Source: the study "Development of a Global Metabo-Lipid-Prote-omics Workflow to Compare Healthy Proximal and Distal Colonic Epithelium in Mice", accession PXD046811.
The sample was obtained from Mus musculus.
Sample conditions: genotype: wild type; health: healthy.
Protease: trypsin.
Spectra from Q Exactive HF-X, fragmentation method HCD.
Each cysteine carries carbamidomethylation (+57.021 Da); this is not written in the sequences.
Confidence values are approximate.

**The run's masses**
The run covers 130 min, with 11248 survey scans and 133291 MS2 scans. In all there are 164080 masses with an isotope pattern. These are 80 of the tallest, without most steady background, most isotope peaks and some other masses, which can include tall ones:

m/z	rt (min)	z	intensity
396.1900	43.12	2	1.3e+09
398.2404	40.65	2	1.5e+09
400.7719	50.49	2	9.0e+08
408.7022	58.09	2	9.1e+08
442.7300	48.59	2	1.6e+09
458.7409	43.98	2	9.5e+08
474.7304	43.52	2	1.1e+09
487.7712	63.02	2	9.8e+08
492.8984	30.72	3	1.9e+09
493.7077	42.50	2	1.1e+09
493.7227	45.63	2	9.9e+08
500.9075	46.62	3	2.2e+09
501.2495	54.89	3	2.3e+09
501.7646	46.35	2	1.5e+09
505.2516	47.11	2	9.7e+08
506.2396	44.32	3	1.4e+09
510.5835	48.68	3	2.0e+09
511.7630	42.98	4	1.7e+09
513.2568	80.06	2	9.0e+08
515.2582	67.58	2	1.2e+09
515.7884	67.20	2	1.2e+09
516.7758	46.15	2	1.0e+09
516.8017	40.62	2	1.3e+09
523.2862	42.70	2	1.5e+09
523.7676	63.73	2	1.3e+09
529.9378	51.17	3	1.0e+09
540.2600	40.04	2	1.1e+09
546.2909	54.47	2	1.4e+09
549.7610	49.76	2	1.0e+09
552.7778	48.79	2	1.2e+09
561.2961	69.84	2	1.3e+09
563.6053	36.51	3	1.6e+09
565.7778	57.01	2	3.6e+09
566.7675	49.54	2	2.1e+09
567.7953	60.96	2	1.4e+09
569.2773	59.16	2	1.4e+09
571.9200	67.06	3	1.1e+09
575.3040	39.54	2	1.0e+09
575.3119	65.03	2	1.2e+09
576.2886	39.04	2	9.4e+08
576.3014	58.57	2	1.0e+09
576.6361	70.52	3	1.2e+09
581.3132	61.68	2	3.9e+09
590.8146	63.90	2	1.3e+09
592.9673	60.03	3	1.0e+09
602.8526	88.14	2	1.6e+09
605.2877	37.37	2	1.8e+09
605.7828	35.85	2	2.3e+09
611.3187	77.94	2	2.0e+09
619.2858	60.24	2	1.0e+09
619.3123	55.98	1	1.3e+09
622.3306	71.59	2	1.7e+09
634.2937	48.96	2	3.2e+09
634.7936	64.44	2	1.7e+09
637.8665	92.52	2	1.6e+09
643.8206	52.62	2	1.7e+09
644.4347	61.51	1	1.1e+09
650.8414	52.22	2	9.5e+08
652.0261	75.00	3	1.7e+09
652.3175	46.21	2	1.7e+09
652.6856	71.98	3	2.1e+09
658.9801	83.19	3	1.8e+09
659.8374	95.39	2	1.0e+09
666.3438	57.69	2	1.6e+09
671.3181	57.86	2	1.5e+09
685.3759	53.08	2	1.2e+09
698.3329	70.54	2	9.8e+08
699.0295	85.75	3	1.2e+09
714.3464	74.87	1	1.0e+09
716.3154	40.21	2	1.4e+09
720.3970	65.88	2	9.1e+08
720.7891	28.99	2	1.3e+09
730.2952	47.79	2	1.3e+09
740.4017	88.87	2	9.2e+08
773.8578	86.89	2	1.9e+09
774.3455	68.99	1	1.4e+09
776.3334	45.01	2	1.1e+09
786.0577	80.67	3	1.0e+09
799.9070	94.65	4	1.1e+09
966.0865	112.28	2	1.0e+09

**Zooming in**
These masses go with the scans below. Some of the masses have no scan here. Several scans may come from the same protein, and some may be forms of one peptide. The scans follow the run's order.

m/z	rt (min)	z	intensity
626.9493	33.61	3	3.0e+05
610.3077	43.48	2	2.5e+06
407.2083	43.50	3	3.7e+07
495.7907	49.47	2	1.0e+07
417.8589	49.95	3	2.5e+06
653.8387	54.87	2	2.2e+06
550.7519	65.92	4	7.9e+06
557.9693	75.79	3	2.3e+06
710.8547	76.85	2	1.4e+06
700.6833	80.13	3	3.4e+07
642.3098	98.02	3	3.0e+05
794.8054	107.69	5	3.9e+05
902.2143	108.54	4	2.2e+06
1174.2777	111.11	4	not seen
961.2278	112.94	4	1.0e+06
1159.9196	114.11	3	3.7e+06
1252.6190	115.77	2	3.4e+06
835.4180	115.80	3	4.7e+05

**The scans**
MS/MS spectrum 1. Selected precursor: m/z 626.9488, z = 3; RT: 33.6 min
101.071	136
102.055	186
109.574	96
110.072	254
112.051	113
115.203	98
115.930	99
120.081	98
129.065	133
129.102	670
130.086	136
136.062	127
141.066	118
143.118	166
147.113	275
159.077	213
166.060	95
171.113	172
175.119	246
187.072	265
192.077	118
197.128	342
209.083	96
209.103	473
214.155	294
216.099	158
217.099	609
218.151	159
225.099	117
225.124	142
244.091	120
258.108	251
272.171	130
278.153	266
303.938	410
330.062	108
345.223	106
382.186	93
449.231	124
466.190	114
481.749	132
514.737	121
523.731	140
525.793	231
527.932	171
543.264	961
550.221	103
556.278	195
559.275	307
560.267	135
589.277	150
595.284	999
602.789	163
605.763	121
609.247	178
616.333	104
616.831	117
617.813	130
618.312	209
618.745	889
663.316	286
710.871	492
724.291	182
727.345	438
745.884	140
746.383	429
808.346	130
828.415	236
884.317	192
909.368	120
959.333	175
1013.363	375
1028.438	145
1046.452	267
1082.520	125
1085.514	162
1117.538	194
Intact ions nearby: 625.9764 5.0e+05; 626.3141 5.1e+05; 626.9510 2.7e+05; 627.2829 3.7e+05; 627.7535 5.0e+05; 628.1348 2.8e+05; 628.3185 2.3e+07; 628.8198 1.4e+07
ID: unknown

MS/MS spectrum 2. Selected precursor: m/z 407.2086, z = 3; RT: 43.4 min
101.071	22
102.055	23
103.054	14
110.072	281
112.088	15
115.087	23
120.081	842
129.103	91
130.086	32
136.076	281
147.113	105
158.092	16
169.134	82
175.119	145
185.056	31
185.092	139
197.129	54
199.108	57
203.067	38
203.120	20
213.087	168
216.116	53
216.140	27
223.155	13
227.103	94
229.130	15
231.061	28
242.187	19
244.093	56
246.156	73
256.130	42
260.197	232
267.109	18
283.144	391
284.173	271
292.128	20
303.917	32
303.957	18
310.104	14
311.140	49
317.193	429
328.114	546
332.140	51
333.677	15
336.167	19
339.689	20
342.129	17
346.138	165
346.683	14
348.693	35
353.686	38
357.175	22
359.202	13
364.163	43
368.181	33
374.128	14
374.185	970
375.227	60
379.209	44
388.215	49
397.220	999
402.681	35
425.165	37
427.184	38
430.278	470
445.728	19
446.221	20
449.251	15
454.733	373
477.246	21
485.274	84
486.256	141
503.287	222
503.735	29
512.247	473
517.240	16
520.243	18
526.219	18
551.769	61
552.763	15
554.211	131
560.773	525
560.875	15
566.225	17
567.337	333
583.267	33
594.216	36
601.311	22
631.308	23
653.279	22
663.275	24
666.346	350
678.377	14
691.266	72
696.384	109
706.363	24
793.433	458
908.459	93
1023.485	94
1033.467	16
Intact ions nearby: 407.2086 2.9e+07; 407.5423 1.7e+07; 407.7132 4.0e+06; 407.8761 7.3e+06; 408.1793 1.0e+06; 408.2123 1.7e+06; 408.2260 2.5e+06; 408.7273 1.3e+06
ID: VPDDPEHLAAR (0.99)
Source protein: Lambda-crystallin homolog (Cryl1, Q99KP3)
Fragment annotation:
y7++ 397.220
y10+++ 374.185
internal PDD 328.114
y10++ 560.773
y9++ 512.247
y4 430.278
y7 793.433
y3 317.193
y8++ 454.733
y5 567.337
Imm-H 110.072
y5++ 284.173
internal PD 213.087
y1 175.119
internal PD-CO 185.092
internal PDDPE 554.211
y6 696.384
internal PE 227.103
y9 1023.485
y8 908.459
a2 169.134
y2 246.156
internal PDDPEH 691.266
y10-H2O++ 551.769
internal PE-CO 199.108
b2 197.129
y7-H2O++ 388.215
internal PEH 364.163
internal DD-CO 203.067
b4 427.184
internal PDDP 425.165
y6++ 348.693
y9-NH3++ 503.735
internal DD 231.061
Imm-E 102.055
b6 653.279
internal PEHL 477.246
y8-NH3++ 446.221
y6-H2O++ 339.689
y8-H2O++ 445.728
internal EH 267.109
internal DPE 342.129
y1-NH3 158.092
y2-NH3 229.130
Imm-R-NH3 112.088

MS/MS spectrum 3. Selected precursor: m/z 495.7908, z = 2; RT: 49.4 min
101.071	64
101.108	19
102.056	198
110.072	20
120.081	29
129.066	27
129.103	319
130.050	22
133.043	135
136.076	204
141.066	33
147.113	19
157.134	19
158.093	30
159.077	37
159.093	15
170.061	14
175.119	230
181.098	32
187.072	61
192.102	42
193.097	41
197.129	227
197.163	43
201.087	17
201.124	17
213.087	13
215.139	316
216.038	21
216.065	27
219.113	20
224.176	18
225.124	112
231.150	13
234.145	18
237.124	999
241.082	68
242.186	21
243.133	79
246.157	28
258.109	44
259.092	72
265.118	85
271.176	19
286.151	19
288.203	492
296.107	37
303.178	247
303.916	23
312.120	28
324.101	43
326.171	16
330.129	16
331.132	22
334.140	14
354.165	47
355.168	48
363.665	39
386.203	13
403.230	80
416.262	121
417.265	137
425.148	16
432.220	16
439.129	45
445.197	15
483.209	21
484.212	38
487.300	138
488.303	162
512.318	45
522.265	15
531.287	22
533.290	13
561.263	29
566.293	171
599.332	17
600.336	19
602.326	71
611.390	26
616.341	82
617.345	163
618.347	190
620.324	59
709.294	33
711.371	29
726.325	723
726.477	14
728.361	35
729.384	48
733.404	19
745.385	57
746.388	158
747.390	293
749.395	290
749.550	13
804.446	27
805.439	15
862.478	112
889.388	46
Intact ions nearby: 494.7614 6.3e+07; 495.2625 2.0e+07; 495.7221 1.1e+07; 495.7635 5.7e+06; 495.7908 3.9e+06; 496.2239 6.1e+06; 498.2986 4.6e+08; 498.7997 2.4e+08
ID: KIFAQLDR (0.80); KIFAQDLR (0.10)
These differ by one swap of neighbours.
Source protein: Lambda-crystallin homolog (Cryl1, Q99KP3), if the peptide is right
Fragment annotation (best match):
y6 749.395
y1 175.119
y7 862.478
y3 403.230
y5 602.326
Imm-Q 101.071
y1-NH3 158.093
Imm-F 120.081
y4 531.287
b2 242.186
a1 101.108
b2-H2O 224.176
y3-NH3 386.203
Probable second peptide in the scan: ELEEALGAR/2 at m/z 494.26, with b2 243.133, y2 246.157, y3 303.178, y4 416.262, y5 487.300, y6 616.341, y7 745.385

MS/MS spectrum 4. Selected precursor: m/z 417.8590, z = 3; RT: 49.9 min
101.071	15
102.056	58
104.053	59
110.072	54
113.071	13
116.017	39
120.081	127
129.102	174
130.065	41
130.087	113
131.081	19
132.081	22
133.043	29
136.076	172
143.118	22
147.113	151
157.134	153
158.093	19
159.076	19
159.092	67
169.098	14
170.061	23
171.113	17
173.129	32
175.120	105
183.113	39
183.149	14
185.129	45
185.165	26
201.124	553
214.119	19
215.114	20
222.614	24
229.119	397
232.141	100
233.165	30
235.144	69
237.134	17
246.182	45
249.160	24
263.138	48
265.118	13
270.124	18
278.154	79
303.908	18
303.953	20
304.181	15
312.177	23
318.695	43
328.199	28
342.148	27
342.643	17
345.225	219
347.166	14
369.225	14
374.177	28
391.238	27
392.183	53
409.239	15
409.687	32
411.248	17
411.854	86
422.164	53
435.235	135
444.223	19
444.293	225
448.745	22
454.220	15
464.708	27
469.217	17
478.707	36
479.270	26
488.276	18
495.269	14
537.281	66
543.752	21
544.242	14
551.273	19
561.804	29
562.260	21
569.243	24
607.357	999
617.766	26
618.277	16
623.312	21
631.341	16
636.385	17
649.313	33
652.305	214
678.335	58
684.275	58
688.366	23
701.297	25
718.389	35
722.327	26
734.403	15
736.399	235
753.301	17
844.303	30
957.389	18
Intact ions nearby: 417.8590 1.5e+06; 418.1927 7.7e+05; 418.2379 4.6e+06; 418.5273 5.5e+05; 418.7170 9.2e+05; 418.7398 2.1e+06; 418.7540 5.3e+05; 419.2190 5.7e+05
ID: QWRDDCLMK (0.90)
Source protein: Lambda-crystallin homolog (Cryl1, Q99KP3)
Fragment annotation:
y1-H2O 129.102
y1 147.113
y1-NH3 130.087
p-H2O+++ 411.854
y2 278.154
Imm-W 159.092
Imm-M 104.053
b5-NH3 684.275
b6-H2O++ 422.164
b7-H2O++ 478.707
b6-NH3 844.303
Imm-C(cam) 133.043
y3 391.238
b5-H2O++ 342.148
b5 701.297
b4-NH3 569.243
y8++ 562.260
y4 551.273
b7-NH3 957.389
b5-NH3++ 342.643
y7++ 469.217
a1 101.071
b3-NH3 454.220

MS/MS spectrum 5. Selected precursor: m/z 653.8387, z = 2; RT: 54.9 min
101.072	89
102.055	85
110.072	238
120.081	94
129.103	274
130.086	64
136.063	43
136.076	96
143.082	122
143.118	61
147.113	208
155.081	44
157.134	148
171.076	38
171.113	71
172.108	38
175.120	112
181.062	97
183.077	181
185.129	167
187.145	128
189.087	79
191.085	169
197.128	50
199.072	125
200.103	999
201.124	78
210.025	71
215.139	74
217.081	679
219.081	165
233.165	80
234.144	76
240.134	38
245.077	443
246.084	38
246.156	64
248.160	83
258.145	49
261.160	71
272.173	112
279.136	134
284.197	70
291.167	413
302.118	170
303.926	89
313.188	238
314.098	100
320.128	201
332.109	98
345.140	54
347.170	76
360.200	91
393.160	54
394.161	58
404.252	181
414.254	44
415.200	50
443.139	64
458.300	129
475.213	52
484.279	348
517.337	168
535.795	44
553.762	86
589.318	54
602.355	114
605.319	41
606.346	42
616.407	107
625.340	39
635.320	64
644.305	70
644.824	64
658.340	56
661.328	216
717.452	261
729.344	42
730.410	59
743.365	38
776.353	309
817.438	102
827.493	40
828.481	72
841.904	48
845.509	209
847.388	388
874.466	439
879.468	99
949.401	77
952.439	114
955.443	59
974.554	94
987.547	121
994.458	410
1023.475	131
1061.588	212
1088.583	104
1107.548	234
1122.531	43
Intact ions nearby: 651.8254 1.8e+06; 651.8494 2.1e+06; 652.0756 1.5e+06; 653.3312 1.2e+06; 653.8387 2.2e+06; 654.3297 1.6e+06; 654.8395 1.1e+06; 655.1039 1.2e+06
ID: SMTLGSQGSPITK (0.99)
Source protein: Rho guanine nucleotide exchange factor 17 (Arhgef17, Q80U35)
Fragment annotation:
y9 874.466
y1-H2O 129.103
y1 147.113
b3 320.128
b3-H2O 302.118
a2 191.085
b2 219.081
y4 458.300
y10 987.547
y6 602.355
y11 1088.583
y8 817.438
Imm-Q 101.072
y2 248.160
p-H2O++ 644.824
y1-NH3 130.086
y7 730.410
b4-H2O 415.200
y11-H2O++ 535.795

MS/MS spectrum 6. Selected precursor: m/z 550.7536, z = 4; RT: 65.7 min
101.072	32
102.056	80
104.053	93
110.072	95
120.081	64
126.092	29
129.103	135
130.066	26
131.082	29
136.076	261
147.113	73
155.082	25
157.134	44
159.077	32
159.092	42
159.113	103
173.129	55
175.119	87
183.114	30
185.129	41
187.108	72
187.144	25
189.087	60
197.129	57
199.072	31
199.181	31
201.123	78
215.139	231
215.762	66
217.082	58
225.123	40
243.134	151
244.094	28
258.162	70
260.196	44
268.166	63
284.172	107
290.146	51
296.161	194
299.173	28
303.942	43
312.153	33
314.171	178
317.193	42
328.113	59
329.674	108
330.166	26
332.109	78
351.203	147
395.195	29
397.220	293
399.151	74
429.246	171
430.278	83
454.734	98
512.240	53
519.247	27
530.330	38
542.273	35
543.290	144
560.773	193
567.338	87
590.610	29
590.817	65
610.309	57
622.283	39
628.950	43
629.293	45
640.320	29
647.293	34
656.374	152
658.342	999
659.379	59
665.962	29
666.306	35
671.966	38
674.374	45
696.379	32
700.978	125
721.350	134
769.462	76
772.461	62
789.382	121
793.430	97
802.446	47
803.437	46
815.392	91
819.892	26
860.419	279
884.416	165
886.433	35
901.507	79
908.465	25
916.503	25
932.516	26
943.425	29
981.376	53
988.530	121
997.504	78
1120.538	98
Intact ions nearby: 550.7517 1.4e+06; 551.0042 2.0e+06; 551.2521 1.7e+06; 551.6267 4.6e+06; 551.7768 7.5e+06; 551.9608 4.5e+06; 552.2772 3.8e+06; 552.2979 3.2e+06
Against scan 2, the neutral mass is about 980.38 Da heavier. The peaks in common include scan 2's y5, y5++, y6, y7, y7++, y8, y8++ and y10++. Moved by the same mass, divided by the ion's charge: that scan's y10+++ to 700.978 (y18+++ here).
ID: VSEDMCMKVPDDPEHLAAR (0.99)
Source protein: Lambda-crystallin homolog (Cryl1, Q99KP3)
Fragment annotation:
y7++ 397.220
y10++ 560.773
y18+++ 700.978
y5++ 284.172
a2 159.113
y8++ 454.734
y10 1120.538
y7 793.430
Imm-H 110.072
Imm-M 104.053
y5 567.338
y1 175.119
y4 430.278
Imm-E 102.056
internal SED 332.109
b2 187.108
internal PDD 328.113
y11++ 610.309
b8 981.376
y16+++ 628.950
y3 317.193
y17+++ 671.966
internal VPD 312.153
y6 696.379
y15+++ 590.610
y14++ 819.892
y8 908.465

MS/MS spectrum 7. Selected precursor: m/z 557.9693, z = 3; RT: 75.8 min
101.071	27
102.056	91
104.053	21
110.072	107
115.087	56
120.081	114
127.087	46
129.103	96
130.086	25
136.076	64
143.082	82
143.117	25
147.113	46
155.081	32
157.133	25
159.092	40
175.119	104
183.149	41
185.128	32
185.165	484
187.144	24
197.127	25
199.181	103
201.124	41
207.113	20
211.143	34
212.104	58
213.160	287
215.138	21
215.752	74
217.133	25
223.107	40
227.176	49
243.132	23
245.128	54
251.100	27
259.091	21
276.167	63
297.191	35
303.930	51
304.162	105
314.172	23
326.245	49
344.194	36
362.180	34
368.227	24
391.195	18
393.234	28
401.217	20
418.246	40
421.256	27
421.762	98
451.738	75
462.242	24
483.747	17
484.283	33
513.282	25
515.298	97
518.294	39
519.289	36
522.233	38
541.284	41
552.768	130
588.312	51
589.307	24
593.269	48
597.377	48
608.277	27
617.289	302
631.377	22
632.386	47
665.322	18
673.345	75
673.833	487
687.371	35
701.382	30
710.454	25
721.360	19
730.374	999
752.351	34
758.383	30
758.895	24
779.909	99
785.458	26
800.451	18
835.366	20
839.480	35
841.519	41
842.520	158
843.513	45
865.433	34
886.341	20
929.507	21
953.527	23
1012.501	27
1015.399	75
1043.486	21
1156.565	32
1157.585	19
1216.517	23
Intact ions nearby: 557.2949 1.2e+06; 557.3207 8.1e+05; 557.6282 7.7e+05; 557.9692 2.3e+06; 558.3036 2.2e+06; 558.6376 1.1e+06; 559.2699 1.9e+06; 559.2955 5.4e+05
ID: unassigned

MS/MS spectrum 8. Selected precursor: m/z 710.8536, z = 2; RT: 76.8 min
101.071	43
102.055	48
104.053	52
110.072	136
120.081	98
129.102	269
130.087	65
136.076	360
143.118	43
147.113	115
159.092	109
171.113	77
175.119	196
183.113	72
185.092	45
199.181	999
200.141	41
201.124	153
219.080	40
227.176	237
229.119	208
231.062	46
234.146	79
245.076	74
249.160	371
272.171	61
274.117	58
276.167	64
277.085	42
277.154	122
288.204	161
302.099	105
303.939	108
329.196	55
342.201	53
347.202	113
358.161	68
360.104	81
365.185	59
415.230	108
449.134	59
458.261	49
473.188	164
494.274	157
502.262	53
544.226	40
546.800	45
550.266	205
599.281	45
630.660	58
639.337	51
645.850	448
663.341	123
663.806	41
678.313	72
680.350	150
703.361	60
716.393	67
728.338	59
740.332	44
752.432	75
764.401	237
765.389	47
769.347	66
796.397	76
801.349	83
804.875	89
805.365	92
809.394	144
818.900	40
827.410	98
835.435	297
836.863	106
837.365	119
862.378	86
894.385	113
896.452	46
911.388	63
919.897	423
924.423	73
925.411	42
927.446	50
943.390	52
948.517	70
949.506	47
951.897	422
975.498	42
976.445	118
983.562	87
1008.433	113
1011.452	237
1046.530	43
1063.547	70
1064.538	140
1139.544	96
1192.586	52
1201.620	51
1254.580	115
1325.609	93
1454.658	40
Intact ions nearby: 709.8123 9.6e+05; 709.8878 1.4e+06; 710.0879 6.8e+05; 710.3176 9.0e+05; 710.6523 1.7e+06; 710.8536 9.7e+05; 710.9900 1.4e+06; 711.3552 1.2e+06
ID: LDEDLATLGQMSK (0.99)
Source protein: Rho guanine nucleotide exchange factor 17 (Arhgef17, Q80U35)
Fragment annotation:
y8 835.435
y1-H2O 129.102
y7 764.401
b2 229.119
y5 550.266
b4 473.188
a2 201.124
y1 147.113
y2 234.146
y9 948.517
y10 1063.547
b3 358.161
y1-NH3 130.087
y3 365.185
y11 1192.586
Imm-M 104.053
Imm-E 102.055
Imm-Q 101.071
Probable second peptide in the scan: LLDDAM[Oxidation]EADKSDEWFATR/3 at m/z 710.32, with y1 175.119, b2 227.176, y2 276.167, b3 342.201, y3 347.202, y4 494.274, y5 680.350, y6 809.394, y7 924.423, y8 1011.452, y9 1139.544, y10 1254.580, y11 1325.609, y12 1454.658

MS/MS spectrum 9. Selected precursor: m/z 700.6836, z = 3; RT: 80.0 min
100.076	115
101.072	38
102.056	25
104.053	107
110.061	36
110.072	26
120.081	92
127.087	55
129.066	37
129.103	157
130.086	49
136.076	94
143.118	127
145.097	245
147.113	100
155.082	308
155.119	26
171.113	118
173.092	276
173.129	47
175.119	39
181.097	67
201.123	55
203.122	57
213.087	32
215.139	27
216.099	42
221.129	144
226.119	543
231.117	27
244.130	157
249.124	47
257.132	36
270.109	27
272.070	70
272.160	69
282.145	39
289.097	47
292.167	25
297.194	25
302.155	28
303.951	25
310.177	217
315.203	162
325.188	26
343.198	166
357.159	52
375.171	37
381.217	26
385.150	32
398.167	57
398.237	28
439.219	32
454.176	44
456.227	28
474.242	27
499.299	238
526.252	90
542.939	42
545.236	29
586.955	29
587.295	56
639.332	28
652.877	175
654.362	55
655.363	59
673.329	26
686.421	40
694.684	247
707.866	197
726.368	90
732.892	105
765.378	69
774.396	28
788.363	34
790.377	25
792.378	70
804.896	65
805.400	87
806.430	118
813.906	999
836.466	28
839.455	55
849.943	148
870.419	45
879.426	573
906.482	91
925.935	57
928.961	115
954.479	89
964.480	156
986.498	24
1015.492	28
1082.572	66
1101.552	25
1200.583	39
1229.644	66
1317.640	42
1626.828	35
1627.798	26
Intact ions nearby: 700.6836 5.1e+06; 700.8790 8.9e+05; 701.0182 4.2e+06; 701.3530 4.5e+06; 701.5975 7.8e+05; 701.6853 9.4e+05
ID: ATAVMPDGQFKDISLSEYK (0.99)
Source protein: Peroxiredoxin-1 (Prdx1, P35700)
Fragment annotation:
y14++ 813.906
y15++ 879.426
b3-H2O 226.119
b2-H2O 155.082
b2 173.092
p-H2O+++ 694.684
a2 145.097
y2 310.177
y12++ 707.866
b4 343.198
a4 315.203
y1-H2O 129.103
b3 244.130
y17++ 964.480
internal AV-CO 143.118
internal AV 171.113
y16++ 928.961
Imm-M 104.053
y1 147.113
Imm-Y 136.076
Imm-F 120.081
y6 726.368
y4 526.252
y8 954.479
y14-NH3++ 805.400
internal TAV 272.160
y13++ 765.378
y10 1229.644
y9 1082.572
y14-H2O++ 804.896
internal VM-CO 203.122
internal PDGQ 398.167
internal IS 201.123
y7 839.455
y1-NH3 130.086
internal IS-CO 173.129
y15-H2O++ 870.419
Imm-Q 101.072
internal PD 213.087
y3 439.219
internal PDGQF 545.236
internal AVM 302.155
b5-H2O 456.227
y5 639.332
b5 474.242
internal VM 231.117
internal PDG 270.109
b4-H2O 325.188
internal PDGQFK 673.329
y2-H2O 292.167
Imm-E 102.056

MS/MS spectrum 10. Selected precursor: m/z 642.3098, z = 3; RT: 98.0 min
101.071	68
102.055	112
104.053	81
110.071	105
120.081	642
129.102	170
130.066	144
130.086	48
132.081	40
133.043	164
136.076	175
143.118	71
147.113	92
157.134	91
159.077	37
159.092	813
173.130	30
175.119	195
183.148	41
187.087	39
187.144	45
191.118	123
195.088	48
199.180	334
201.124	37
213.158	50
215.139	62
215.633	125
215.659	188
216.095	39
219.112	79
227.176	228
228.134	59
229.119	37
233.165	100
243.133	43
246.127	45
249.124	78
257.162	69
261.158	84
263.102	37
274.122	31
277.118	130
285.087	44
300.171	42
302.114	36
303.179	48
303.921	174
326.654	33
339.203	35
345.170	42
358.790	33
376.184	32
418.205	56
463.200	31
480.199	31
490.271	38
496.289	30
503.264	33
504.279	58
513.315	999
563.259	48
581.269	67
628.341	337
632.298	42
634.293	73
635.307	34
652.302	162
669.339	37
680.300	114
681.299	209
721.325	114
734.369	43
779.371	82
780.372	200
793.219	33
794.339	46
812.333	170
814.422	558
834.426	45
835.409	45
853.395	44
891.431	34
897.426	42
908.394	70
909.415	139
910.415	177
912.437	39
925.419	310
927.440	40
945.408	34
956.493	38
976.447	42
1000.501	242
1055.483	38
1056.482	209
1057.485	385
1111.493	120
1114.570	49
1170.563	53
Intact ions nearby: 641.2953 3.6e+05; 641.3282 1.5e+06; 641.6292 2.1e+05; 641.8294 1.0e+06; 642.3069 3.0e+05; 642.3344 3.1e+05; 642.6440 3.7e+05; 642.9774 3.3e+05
ID: GHEGSIACLWWDPIQR (0.99)
Source protein: WD repeat and FYVE domain-containing protein 1 (Wdfy1, E9Q4P1)
Fragment annotation:
y4 513.315
Imm-W 159.092
y6 814.422
y5 628.341
b9 925.419
y7 1000.501
y1 175.119
b8 812.333
Imm-C(cam) 133.043
b7 652.302
b10 1111.493
Imm-E 102.055
Imm-H 110.071
b7-H2O 634.293
y4++ 257.162
Imm-Q 101.071
b6 581.269
y2 303.179
b6-H2O 563.259
b2 195.088
a9 897.426
internal PIQ 339.203
b7++ 326.654
y4-NH3 496.289
Probable second peptide in the scan: ILFEVFDENR/2 at m/z 641.33, with b2 227.176, y3 418.205, y5 680.300, y6 779.371, y8 1055.483

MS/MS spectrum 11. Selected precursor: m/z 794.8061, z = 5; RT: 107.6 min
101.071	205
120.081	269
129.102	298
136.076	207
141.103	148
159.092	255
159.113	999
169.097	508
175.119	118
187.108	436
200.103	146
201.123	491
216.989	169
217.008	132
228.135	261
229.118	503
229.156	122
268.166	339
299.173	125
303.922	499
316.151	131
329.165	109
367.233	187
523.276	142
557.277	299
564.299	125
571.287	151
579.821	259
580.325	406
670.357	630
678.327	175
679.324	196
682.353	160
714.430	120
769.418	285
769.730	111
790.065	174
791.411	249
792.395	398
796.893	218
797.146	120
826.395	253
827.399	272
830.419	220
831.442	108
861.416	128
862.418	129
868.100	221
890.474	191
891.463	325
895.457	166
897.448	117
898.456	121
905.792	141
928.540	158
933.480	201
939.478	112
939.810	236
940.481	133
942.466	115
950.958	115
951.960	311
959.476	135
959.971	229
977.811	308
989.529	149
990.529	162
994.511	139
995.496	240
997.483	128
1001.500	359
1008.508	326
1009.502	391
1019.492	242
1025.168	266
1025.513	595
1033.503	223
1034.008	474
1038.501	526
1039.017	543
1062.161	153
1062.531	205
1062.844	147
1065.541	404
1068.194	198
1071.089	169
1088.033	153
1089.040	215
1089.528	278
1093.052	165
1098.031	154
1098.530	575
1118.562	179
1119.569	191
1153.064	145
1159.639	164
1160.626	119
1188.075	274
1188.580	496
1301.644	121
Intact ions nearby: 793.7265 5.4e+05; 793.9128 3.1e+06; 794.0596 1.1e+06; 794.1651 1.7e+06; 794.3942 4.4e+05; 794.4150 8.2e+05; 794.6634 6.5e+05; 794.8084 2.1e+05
ID: VEWAALVQAADTLNLAEVPKEPTEGYEHDETFLRK (0.90)
Source protein: Multifunctional methyltransferase subunit TRM112-like protein (Trmt112, Q9DCG9)
Fragment annotation:
b6 670.357
y17++ 1038.501
b2 229.118
y20++ M+1 1188.580
a2 201.123
y20+++ 792.395
y26+++ 1001.500
y7-NH3 891.463
y25+++ 977.811
b5 557.277
y1-H2O 129.102
b7 769.418
y20++ 1188.075
Imm-F 120.081
y27+++ 1025.168
Imm-W 159.092
p-NH3^5 791.411
y24+++ M+1 939.810
y22+++ 868.100
Imm-Y 136.076
Imm-Q 101.071
y7-H2O 890.474
y18++ 1088.033
y8++ 523.276
y23+++ 905.792
y14++ 861.416
internal VQA 299.173
y22++ 1301.644
y24+++ 939.478

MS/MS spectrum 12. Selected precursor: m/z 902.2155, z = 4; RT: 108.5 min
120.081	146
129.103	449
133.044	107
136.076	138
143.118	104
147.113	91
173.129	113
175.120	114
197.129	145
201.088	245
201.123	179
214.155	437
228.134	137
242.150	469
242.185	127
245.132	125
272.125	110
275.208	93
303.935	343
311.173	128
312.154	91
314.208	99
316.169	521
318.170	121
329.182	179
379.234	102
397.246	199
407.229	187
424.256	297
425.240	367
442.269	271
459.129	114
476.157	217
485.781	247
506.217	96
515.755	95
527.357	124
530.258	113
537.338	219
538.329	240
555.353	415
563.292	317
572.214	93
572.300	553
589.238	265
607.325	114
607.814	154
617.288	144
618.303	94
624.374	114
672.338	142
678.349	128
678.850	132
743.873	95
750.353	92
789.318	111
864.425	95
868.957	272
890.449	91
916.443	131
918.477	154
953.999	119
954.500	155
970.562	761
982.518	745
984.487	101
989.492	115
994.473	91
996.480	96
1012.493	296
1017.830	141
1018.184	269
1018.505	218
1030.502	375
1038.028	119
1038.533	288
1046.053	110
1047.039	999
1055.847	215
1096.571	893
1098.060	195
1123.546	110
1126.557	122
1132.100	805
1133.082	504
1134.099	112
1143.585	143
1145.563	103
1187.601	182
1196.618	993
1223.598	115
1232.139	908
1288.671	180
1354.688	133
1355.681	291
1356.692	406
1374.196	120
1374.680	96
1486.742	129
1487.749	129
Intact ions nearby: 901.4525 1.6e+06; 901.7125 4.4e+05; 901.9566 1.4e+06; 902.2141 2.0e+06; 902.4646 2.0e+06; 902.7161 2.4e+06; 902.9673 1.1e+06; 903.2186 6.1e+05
ID: QLSLISGCGNLAEAVEGAVHIQECVPENLELKK (0.99)
Source protein: Lambda-crystallin homolog (Cryl1, Q99KP3)
Fragment annotation:
y18++ 1047.039
y21++ 1196.618
y22++ 1232.139
y19++ 1096.571
y20++ 1132.100
y8 970.562
y17++ 982.518
b2 242.150
y1-H2O 129.103
a2 214.155
b5 555.353
b10 1030.502
b4-NH3 425.240
b4-H2O 424.256
b10-H2O 1012.493
y18-NH3++ 1038.533
y14++ 868.957
b4 442.269
y8++ 485.781
internal AE 201.088
b5-NH3 538.329
b5-H2O 537.338
y21-H2O++ 1187.601
y23++ 1288.671
b3 329.182
internal LS 201.123
y16++ M+1 954.500
y15++ 918.477
internal VP 197.129
b11 1143.585
y28+++ 1017.830
internal NL 228.134
b9 916.443
y12 M+1 1487.749
y12 1486.742
b3-H2O 311.173
internal LK 242.185
a5 527.357
b11-NH3 1126.557
y25++ 1374.196
y16++ 953.999
y18-H2O++ 1038.028
y22-NH3++ 1223.598
b6-H2O 624.374
internal LS-CO 173.129
internal AEA 272.125
Imm-C(cam) 133.044
internal LSL 314.208
y12++ 743.873
y2 275.208
b3-NH3 312.154
y1 147.113
Probable second peptide in the scan: MLAMPLDLDALSPEER/2 at m/z 900.95, with y1 175.120, b2 245.132, b3 316.169, y4 530.258, y5 617.288, y12 1354.688

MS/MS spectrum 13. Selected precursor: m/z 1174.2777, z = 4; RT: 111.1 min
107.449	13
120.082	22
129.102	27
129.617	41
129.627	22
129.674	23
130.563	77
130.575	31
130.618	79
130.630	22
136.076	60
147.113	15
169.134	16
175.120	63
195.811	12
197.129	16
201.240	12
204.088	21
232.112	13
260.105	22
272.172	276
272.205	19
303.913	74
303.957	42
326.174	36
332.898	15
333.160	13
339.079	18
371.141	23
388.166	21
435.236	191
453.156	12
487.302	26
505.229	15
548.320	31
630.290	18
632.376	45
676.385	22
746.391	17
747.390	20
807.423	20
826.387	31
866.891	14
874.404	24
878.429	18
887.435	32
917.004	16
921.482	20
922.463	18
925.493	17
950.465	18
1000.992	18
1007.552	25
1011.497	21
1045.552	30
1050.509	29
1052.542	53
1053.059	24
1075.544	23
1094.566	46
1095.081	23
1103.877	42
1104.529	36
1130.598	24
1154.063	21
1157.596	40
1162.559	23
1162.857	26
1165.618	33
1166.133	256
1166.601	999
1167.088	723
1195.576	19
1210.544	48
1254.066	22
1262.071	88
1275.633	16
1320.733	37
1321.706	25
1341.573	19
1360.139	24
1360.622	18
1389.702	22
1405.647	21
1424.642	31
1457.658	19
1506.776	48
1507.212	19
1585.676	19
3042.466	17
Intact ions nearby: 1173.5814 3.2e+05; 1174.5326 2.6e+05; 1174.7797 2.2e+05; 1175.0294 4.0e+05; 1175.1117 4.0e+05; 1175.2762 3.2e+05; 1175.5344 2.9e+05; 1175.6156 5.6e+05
ID: VFEEIQKIEDNEFHYQEQTDPVEYVENMCENMQLYPR (0.90)
Source protein: Nardilysin (Nrdc, Q8BHG1)
Fragment annotation:
y2 272.172
y3 435.236
b20++ 1262.071
y1 175.120
Imm-Y 136.076
y9 1210.544
y4 548.320
b23++ 1424.642
y8 1050.509
b22++ 1360.139
Imm-F 120.082
y5 676.385
y6 807.423
y10 1341.573
b12-NH3 1457.658
b4 505.229
Probable second peptide in the scan: QMQLENVSVALEFLDRESIK/2 at m/z 1175.11, with y1 147.113, b2 260.105, b3 388.166, b5 630.290, y5 632.376, y8 1007.552

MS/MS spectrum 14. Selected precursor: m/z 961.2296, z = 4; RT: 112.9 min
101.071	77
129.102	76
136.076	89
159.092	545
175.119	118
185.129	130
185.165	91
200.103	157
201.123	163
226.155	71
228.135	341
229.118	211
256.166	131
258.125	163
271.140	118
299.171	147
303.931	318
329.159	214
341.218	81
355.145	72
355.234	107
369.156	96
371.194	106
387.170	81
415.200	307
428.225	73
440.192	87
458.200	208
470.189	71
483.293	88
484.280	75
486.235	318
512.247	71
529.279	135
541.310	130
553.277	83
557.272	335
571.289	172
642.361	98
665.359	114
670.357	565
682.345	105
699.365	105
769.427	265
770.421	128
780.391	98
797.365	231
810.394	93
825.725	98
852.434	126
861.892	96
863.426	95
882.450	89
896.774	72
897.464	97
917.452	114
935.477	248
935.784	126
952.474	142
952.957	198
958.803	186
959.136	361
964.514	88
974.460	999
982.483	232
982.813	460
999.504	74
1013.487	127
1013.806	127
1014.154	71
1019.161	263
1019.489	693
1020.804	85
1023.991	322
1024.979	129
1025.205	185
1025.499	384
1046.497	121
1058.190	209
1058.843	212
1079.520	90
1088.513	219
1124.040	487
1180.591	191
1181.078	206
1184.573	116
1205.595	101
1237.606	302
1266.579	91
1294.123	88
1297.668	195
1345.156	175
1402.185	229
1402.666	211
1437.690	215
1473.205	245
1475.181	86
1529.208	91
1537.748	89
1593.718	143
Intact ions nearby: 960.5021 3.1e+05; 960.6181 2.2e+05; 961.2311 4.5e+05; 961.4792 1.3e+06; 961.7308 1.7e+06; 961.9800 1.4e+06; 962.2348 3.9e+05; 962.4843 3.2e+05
Compared with scan 11, this peptide measures about 128.10 Da lighter. The peaks in common include scan 11's b2, b5, b6 and b7. Moved by the same mass, divided by the ion's charge: scan 11's y14++ to 797.365 (y13++ here), y17++ to 974.460 (y16++ here), y18++ to 1023.991 (y17++ here), y20++ to 1124.040 (y19++ here), y22++ to 1237.606 (y21++ here).
ID: VEWAALVQAADTLNLAEVPKEPTEGYEHDETFLR (0.99)
Source protein: Multifunctional methyltransferase subunit TRM112-like protein (Trmt112, Q9DCG9)
Fragment annotation:
y16++ 974.460
b6 670.357
Imm-W 159.092
y19++ 1124.040
y26+++ M+1 982.813
y25+++ M+1 959.136
internal VQ 228.135
b5 557.272
y17++ 1023.991
b4 486.235
b3 415.200
y21++ 1237.606
b7 769.427
y26++ 1473.205
y26+++ 982.483
y13++ 797.365
y24++ 1402.185
y18++ 1088.513
y25++ 1437.690
b2 229.118
y28+++ 1058.190
y20++ 1180.591
y25+++ 958.803
internal WA 258.125
a2 201.123
internal QA 200.103
internal VQA 299.171
y13 1593.718
a5 529.279
internal AAL 256.166
internal AL 185.129
y8 1046.497
internal QAA 271.140
y1 175.119
y5 665.359
y7 917.452
internal AALV 355.234
internal PKEPTE 682.345
y6 780.391
a6 642.361
y14++ 861.892
internal EWA-H2O 369.156
y10 1266.579
y18-H2O++ 1079.520
Imm-Y 136.076
y22++ 1294.123
internal EWA 387.170
internal LVQ 341.218
Imm-Q 101.071
y23+++ 896.774
internal PK 226.155

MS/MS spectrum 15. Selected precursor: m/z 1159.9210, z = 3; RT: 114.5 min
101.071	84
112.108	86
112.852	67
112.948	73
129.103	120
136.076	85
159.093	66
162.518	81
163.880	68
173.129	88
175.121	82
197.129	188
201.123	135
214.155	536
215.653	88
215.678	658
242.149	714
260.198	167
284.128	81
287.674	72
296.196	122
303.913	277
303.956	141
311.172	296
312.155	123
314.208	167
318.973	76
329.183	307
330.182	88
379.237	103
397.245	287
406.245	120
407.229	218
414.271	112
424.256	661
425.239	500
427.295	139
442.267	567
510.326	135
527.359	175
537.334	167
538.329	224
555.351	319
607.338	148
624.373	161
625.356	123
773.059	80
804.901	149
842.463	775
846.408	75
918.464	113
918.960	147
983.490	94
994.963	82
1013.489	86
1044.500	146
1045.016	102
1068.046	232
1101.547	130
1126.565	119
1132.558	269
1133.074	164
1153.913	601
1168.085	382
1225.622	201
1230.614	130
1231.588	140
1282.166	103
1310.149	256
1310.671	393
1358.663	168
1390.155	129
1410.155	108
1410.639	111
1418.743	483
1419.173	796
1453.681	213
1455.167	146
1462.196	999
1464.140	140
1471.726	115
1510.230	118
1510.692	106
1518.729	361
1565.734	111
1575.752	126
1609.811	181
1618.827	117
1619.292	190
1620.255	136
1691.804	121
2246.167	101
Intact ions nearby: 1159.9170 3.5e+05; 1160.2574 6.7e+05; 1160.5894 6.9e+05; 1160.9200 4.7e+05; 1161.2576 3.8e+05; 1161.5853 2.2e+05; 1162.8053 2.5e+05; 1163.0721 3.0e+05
Compared with scan 12, this peptide measures about 128.09 Da lighter. The peaks in common include that scan's b2, b3, b4 and b5. Moved by the same mass, divided by the ion's charge: that scan's y8 to 842.463 (y7 here), y12 to 1358.663 (y11 here), y14++ to 804.901 (y13++ here), y17++ to 918.464 (y16++ here), y20++ to 1068.046 (y19++ here).
ID: QLSLISGCGNLAEAVEGAVHIQECVPENLELK (0.99)
Source protein: Lambda-crystallin homolog (Cryl1, Q99KP3)
Fragment annotation:
y27++ 1462.196
y7 842.463
b2 242.149
b4-H2O 424.256
p-H2O+++ 1153.913
b4 442.267
a2 214.155
b4-NH3 425.239
y21++ 1168.085
y28++ 1518.729
b5 555.351
b3 329.183
b3-H2O 311.172
y20++ 1132.558
y24++ 1310.149
y19++ 1068.046
b5-NH3 538.329
y27-NH3++ 1453.681
internal VP 197.129
y30-H2O++ 1609.811
a5 527.359
y11 1358.663
internal LSL 314.208
y2 260.198
b5-H2O 537.334
b6-H2O 624.373
y13++ 804.901
y16++ M+1 918.960
internal LSLI 427.295
internal LS 201.123
y10 1230.614
y9 1101.547
y25++ 1390.155
b6-NH3 625.356
b3-NH3 312.155
internal LSL-H2O 296.196
y1-H2O 129.103
b11-NH3 1126.565
y28-NH3++ 1510.230
y30++ 1618.827
y12 1471.726
y16++ 918.464
a4 414.271
y26-NH3++ 1410.155
internal LS-CO 173.129
b10-NH3 1013.489
a1 101.071

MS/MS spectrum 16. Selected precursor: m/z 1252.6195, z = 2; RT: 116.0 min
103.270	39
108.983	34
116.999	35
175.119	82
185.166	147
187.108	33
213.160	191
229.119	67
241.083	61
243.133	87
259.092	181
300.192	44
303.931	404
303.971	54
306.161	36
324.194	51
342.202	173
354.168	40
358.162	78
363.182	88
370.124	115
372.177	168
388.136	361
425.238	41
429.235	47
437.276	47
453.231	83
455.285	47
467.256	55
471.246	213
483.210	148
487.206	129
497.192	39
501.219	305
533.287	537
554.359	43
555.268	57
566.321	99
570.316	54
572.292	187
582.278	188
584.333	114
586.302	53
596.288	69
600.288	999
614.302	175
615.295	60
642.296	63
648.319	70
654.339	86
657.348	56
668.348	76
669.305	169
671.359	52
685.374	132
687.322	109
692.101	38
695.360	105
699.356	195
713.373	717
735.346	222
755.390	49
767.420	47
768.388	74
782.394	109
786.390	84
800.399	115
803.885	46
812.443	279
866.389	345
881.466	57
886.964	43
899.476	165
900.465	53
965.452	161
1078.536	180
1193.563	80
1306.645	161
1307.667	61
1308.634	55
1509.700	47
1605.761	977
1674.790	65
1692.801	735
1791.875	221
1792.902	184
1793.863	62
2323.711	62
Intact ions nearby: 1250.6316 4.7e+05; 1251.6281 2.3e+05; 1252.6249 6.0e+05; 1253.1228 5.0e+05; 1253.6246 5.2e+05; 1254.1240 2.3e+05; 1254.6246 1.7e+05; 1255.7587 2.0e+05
ID: LVEEEIVSPSDLDLVMSDGLGMR (0.99)
Source protein: Lambda-crystallin homolog (Cryl1, Q99KP3)
Fragment annotation:
b5 600.288
y15 1605.761
y16 1692.801
b6 713.373
y5 533.287
internal EEE 388.136
y8 866.389
internal EEEI 501.219
b7 812.443
y7 735.346
y17 1791.875
b4 471.246
b2 213.160
b5-H2O 582.278
a5 572.292
internal EE 259.092
y10 1078.536
b3 342.202
internal EEI 372.177
b8 899.476
y9 965.452
y12 1306.645
a2 185.166
a6 685.374
internal VEEE 487.206
internal EEE-H2O 370.124
b6-H2O 695.360
y3 363.182
internal EI 243.133
b4-H2O 453.231
y1 175.119
y11 1193.563
internal VEE 358.162
y6 648.319
internal VE 229.119
y16-H2O 1674.790
internal EE-H2O 241.083
b8-H2O 881.466
b3-H2O 324.194
internal EIVS 429.235
internal IVS 300.192
internal EEI-H2O 354.168
y2 306.161
internal VS 187.108

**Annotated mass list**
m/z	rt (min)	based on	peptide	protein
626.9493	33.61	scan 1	no label	-
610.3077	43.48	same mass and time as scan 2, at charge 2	VPDDPEHLAAR	Cryl1
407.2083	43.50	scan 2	VPDDPEHLAAR	Cryl1
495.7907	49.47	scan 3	KIFAQLDR (uncertain)	Cryl1, if the peptide is right
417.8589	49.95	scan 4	QWRDDCLMK	Cryl1
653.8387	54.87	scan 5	SMTLGSQGSPITK	Arhgef17
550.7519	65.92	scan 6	VSEDMCMKVPDDPEHLAAR	Cryl1
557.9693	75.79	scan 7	no label	-
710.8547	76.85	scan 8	LDEDLATLGQMSK	Arhgef17
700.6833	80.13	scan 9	ATAVMPDGQFKDISLSEYK	Prdx1
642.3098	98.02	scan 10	GHEGSIACLWWDPIQR	Wdfy1
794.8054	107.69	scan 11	VEWAALVQAADTLNLAEVPKEPTEGYEHDETFLRK	Trmt112
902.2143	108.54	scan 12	QLSLISGCGNLAEAVEGAVHIQECVPENLELKK	Cryl1
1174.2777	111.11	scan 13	VFEEIQKIEDNEFHYQEQTDPVEYVENMCENMQLYPR	Nrdc
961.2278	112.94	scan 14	VEWAALVQAADTLNLAEVPKEPTEGYEHDETFLR	Trmt112
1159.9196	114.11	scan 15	QLSLISGCGNLAEAVEGAVHIQECVPENLELK	Cryl1
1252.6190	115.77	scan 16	LVEEEIVSPSDLDLVMSDGLGMR	Cryl1
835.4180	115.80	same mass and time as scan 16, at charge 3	LVEEEIVSPSDLDLVMSDGLGMR	Cryl1

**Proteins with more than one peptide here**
- Scans 2, 4, 6, 12, 15 and 16: 6 peptides of Lambda-crystallin homolog (Cryl1, Q99KP3). These scans cover residues 71-103, 209-231, 280-298 and 300-308 of its 319 residues. Scan 3 may belong here too.
- Scans 5 and 8: 2 peptides of Rho guanine nucleotide exchange factor 17 (Arhgef17, Q80U35). These scans cover residues 1373-1385 and 1805-1817 of its 2057 residues.
- Scans 11 and 14: 2 peptides of Multifunctional methyltransferase subunit TRM112-like protein (Trmt112, Q9DCG9). These scans cover residues 49-83 of its 125 residues.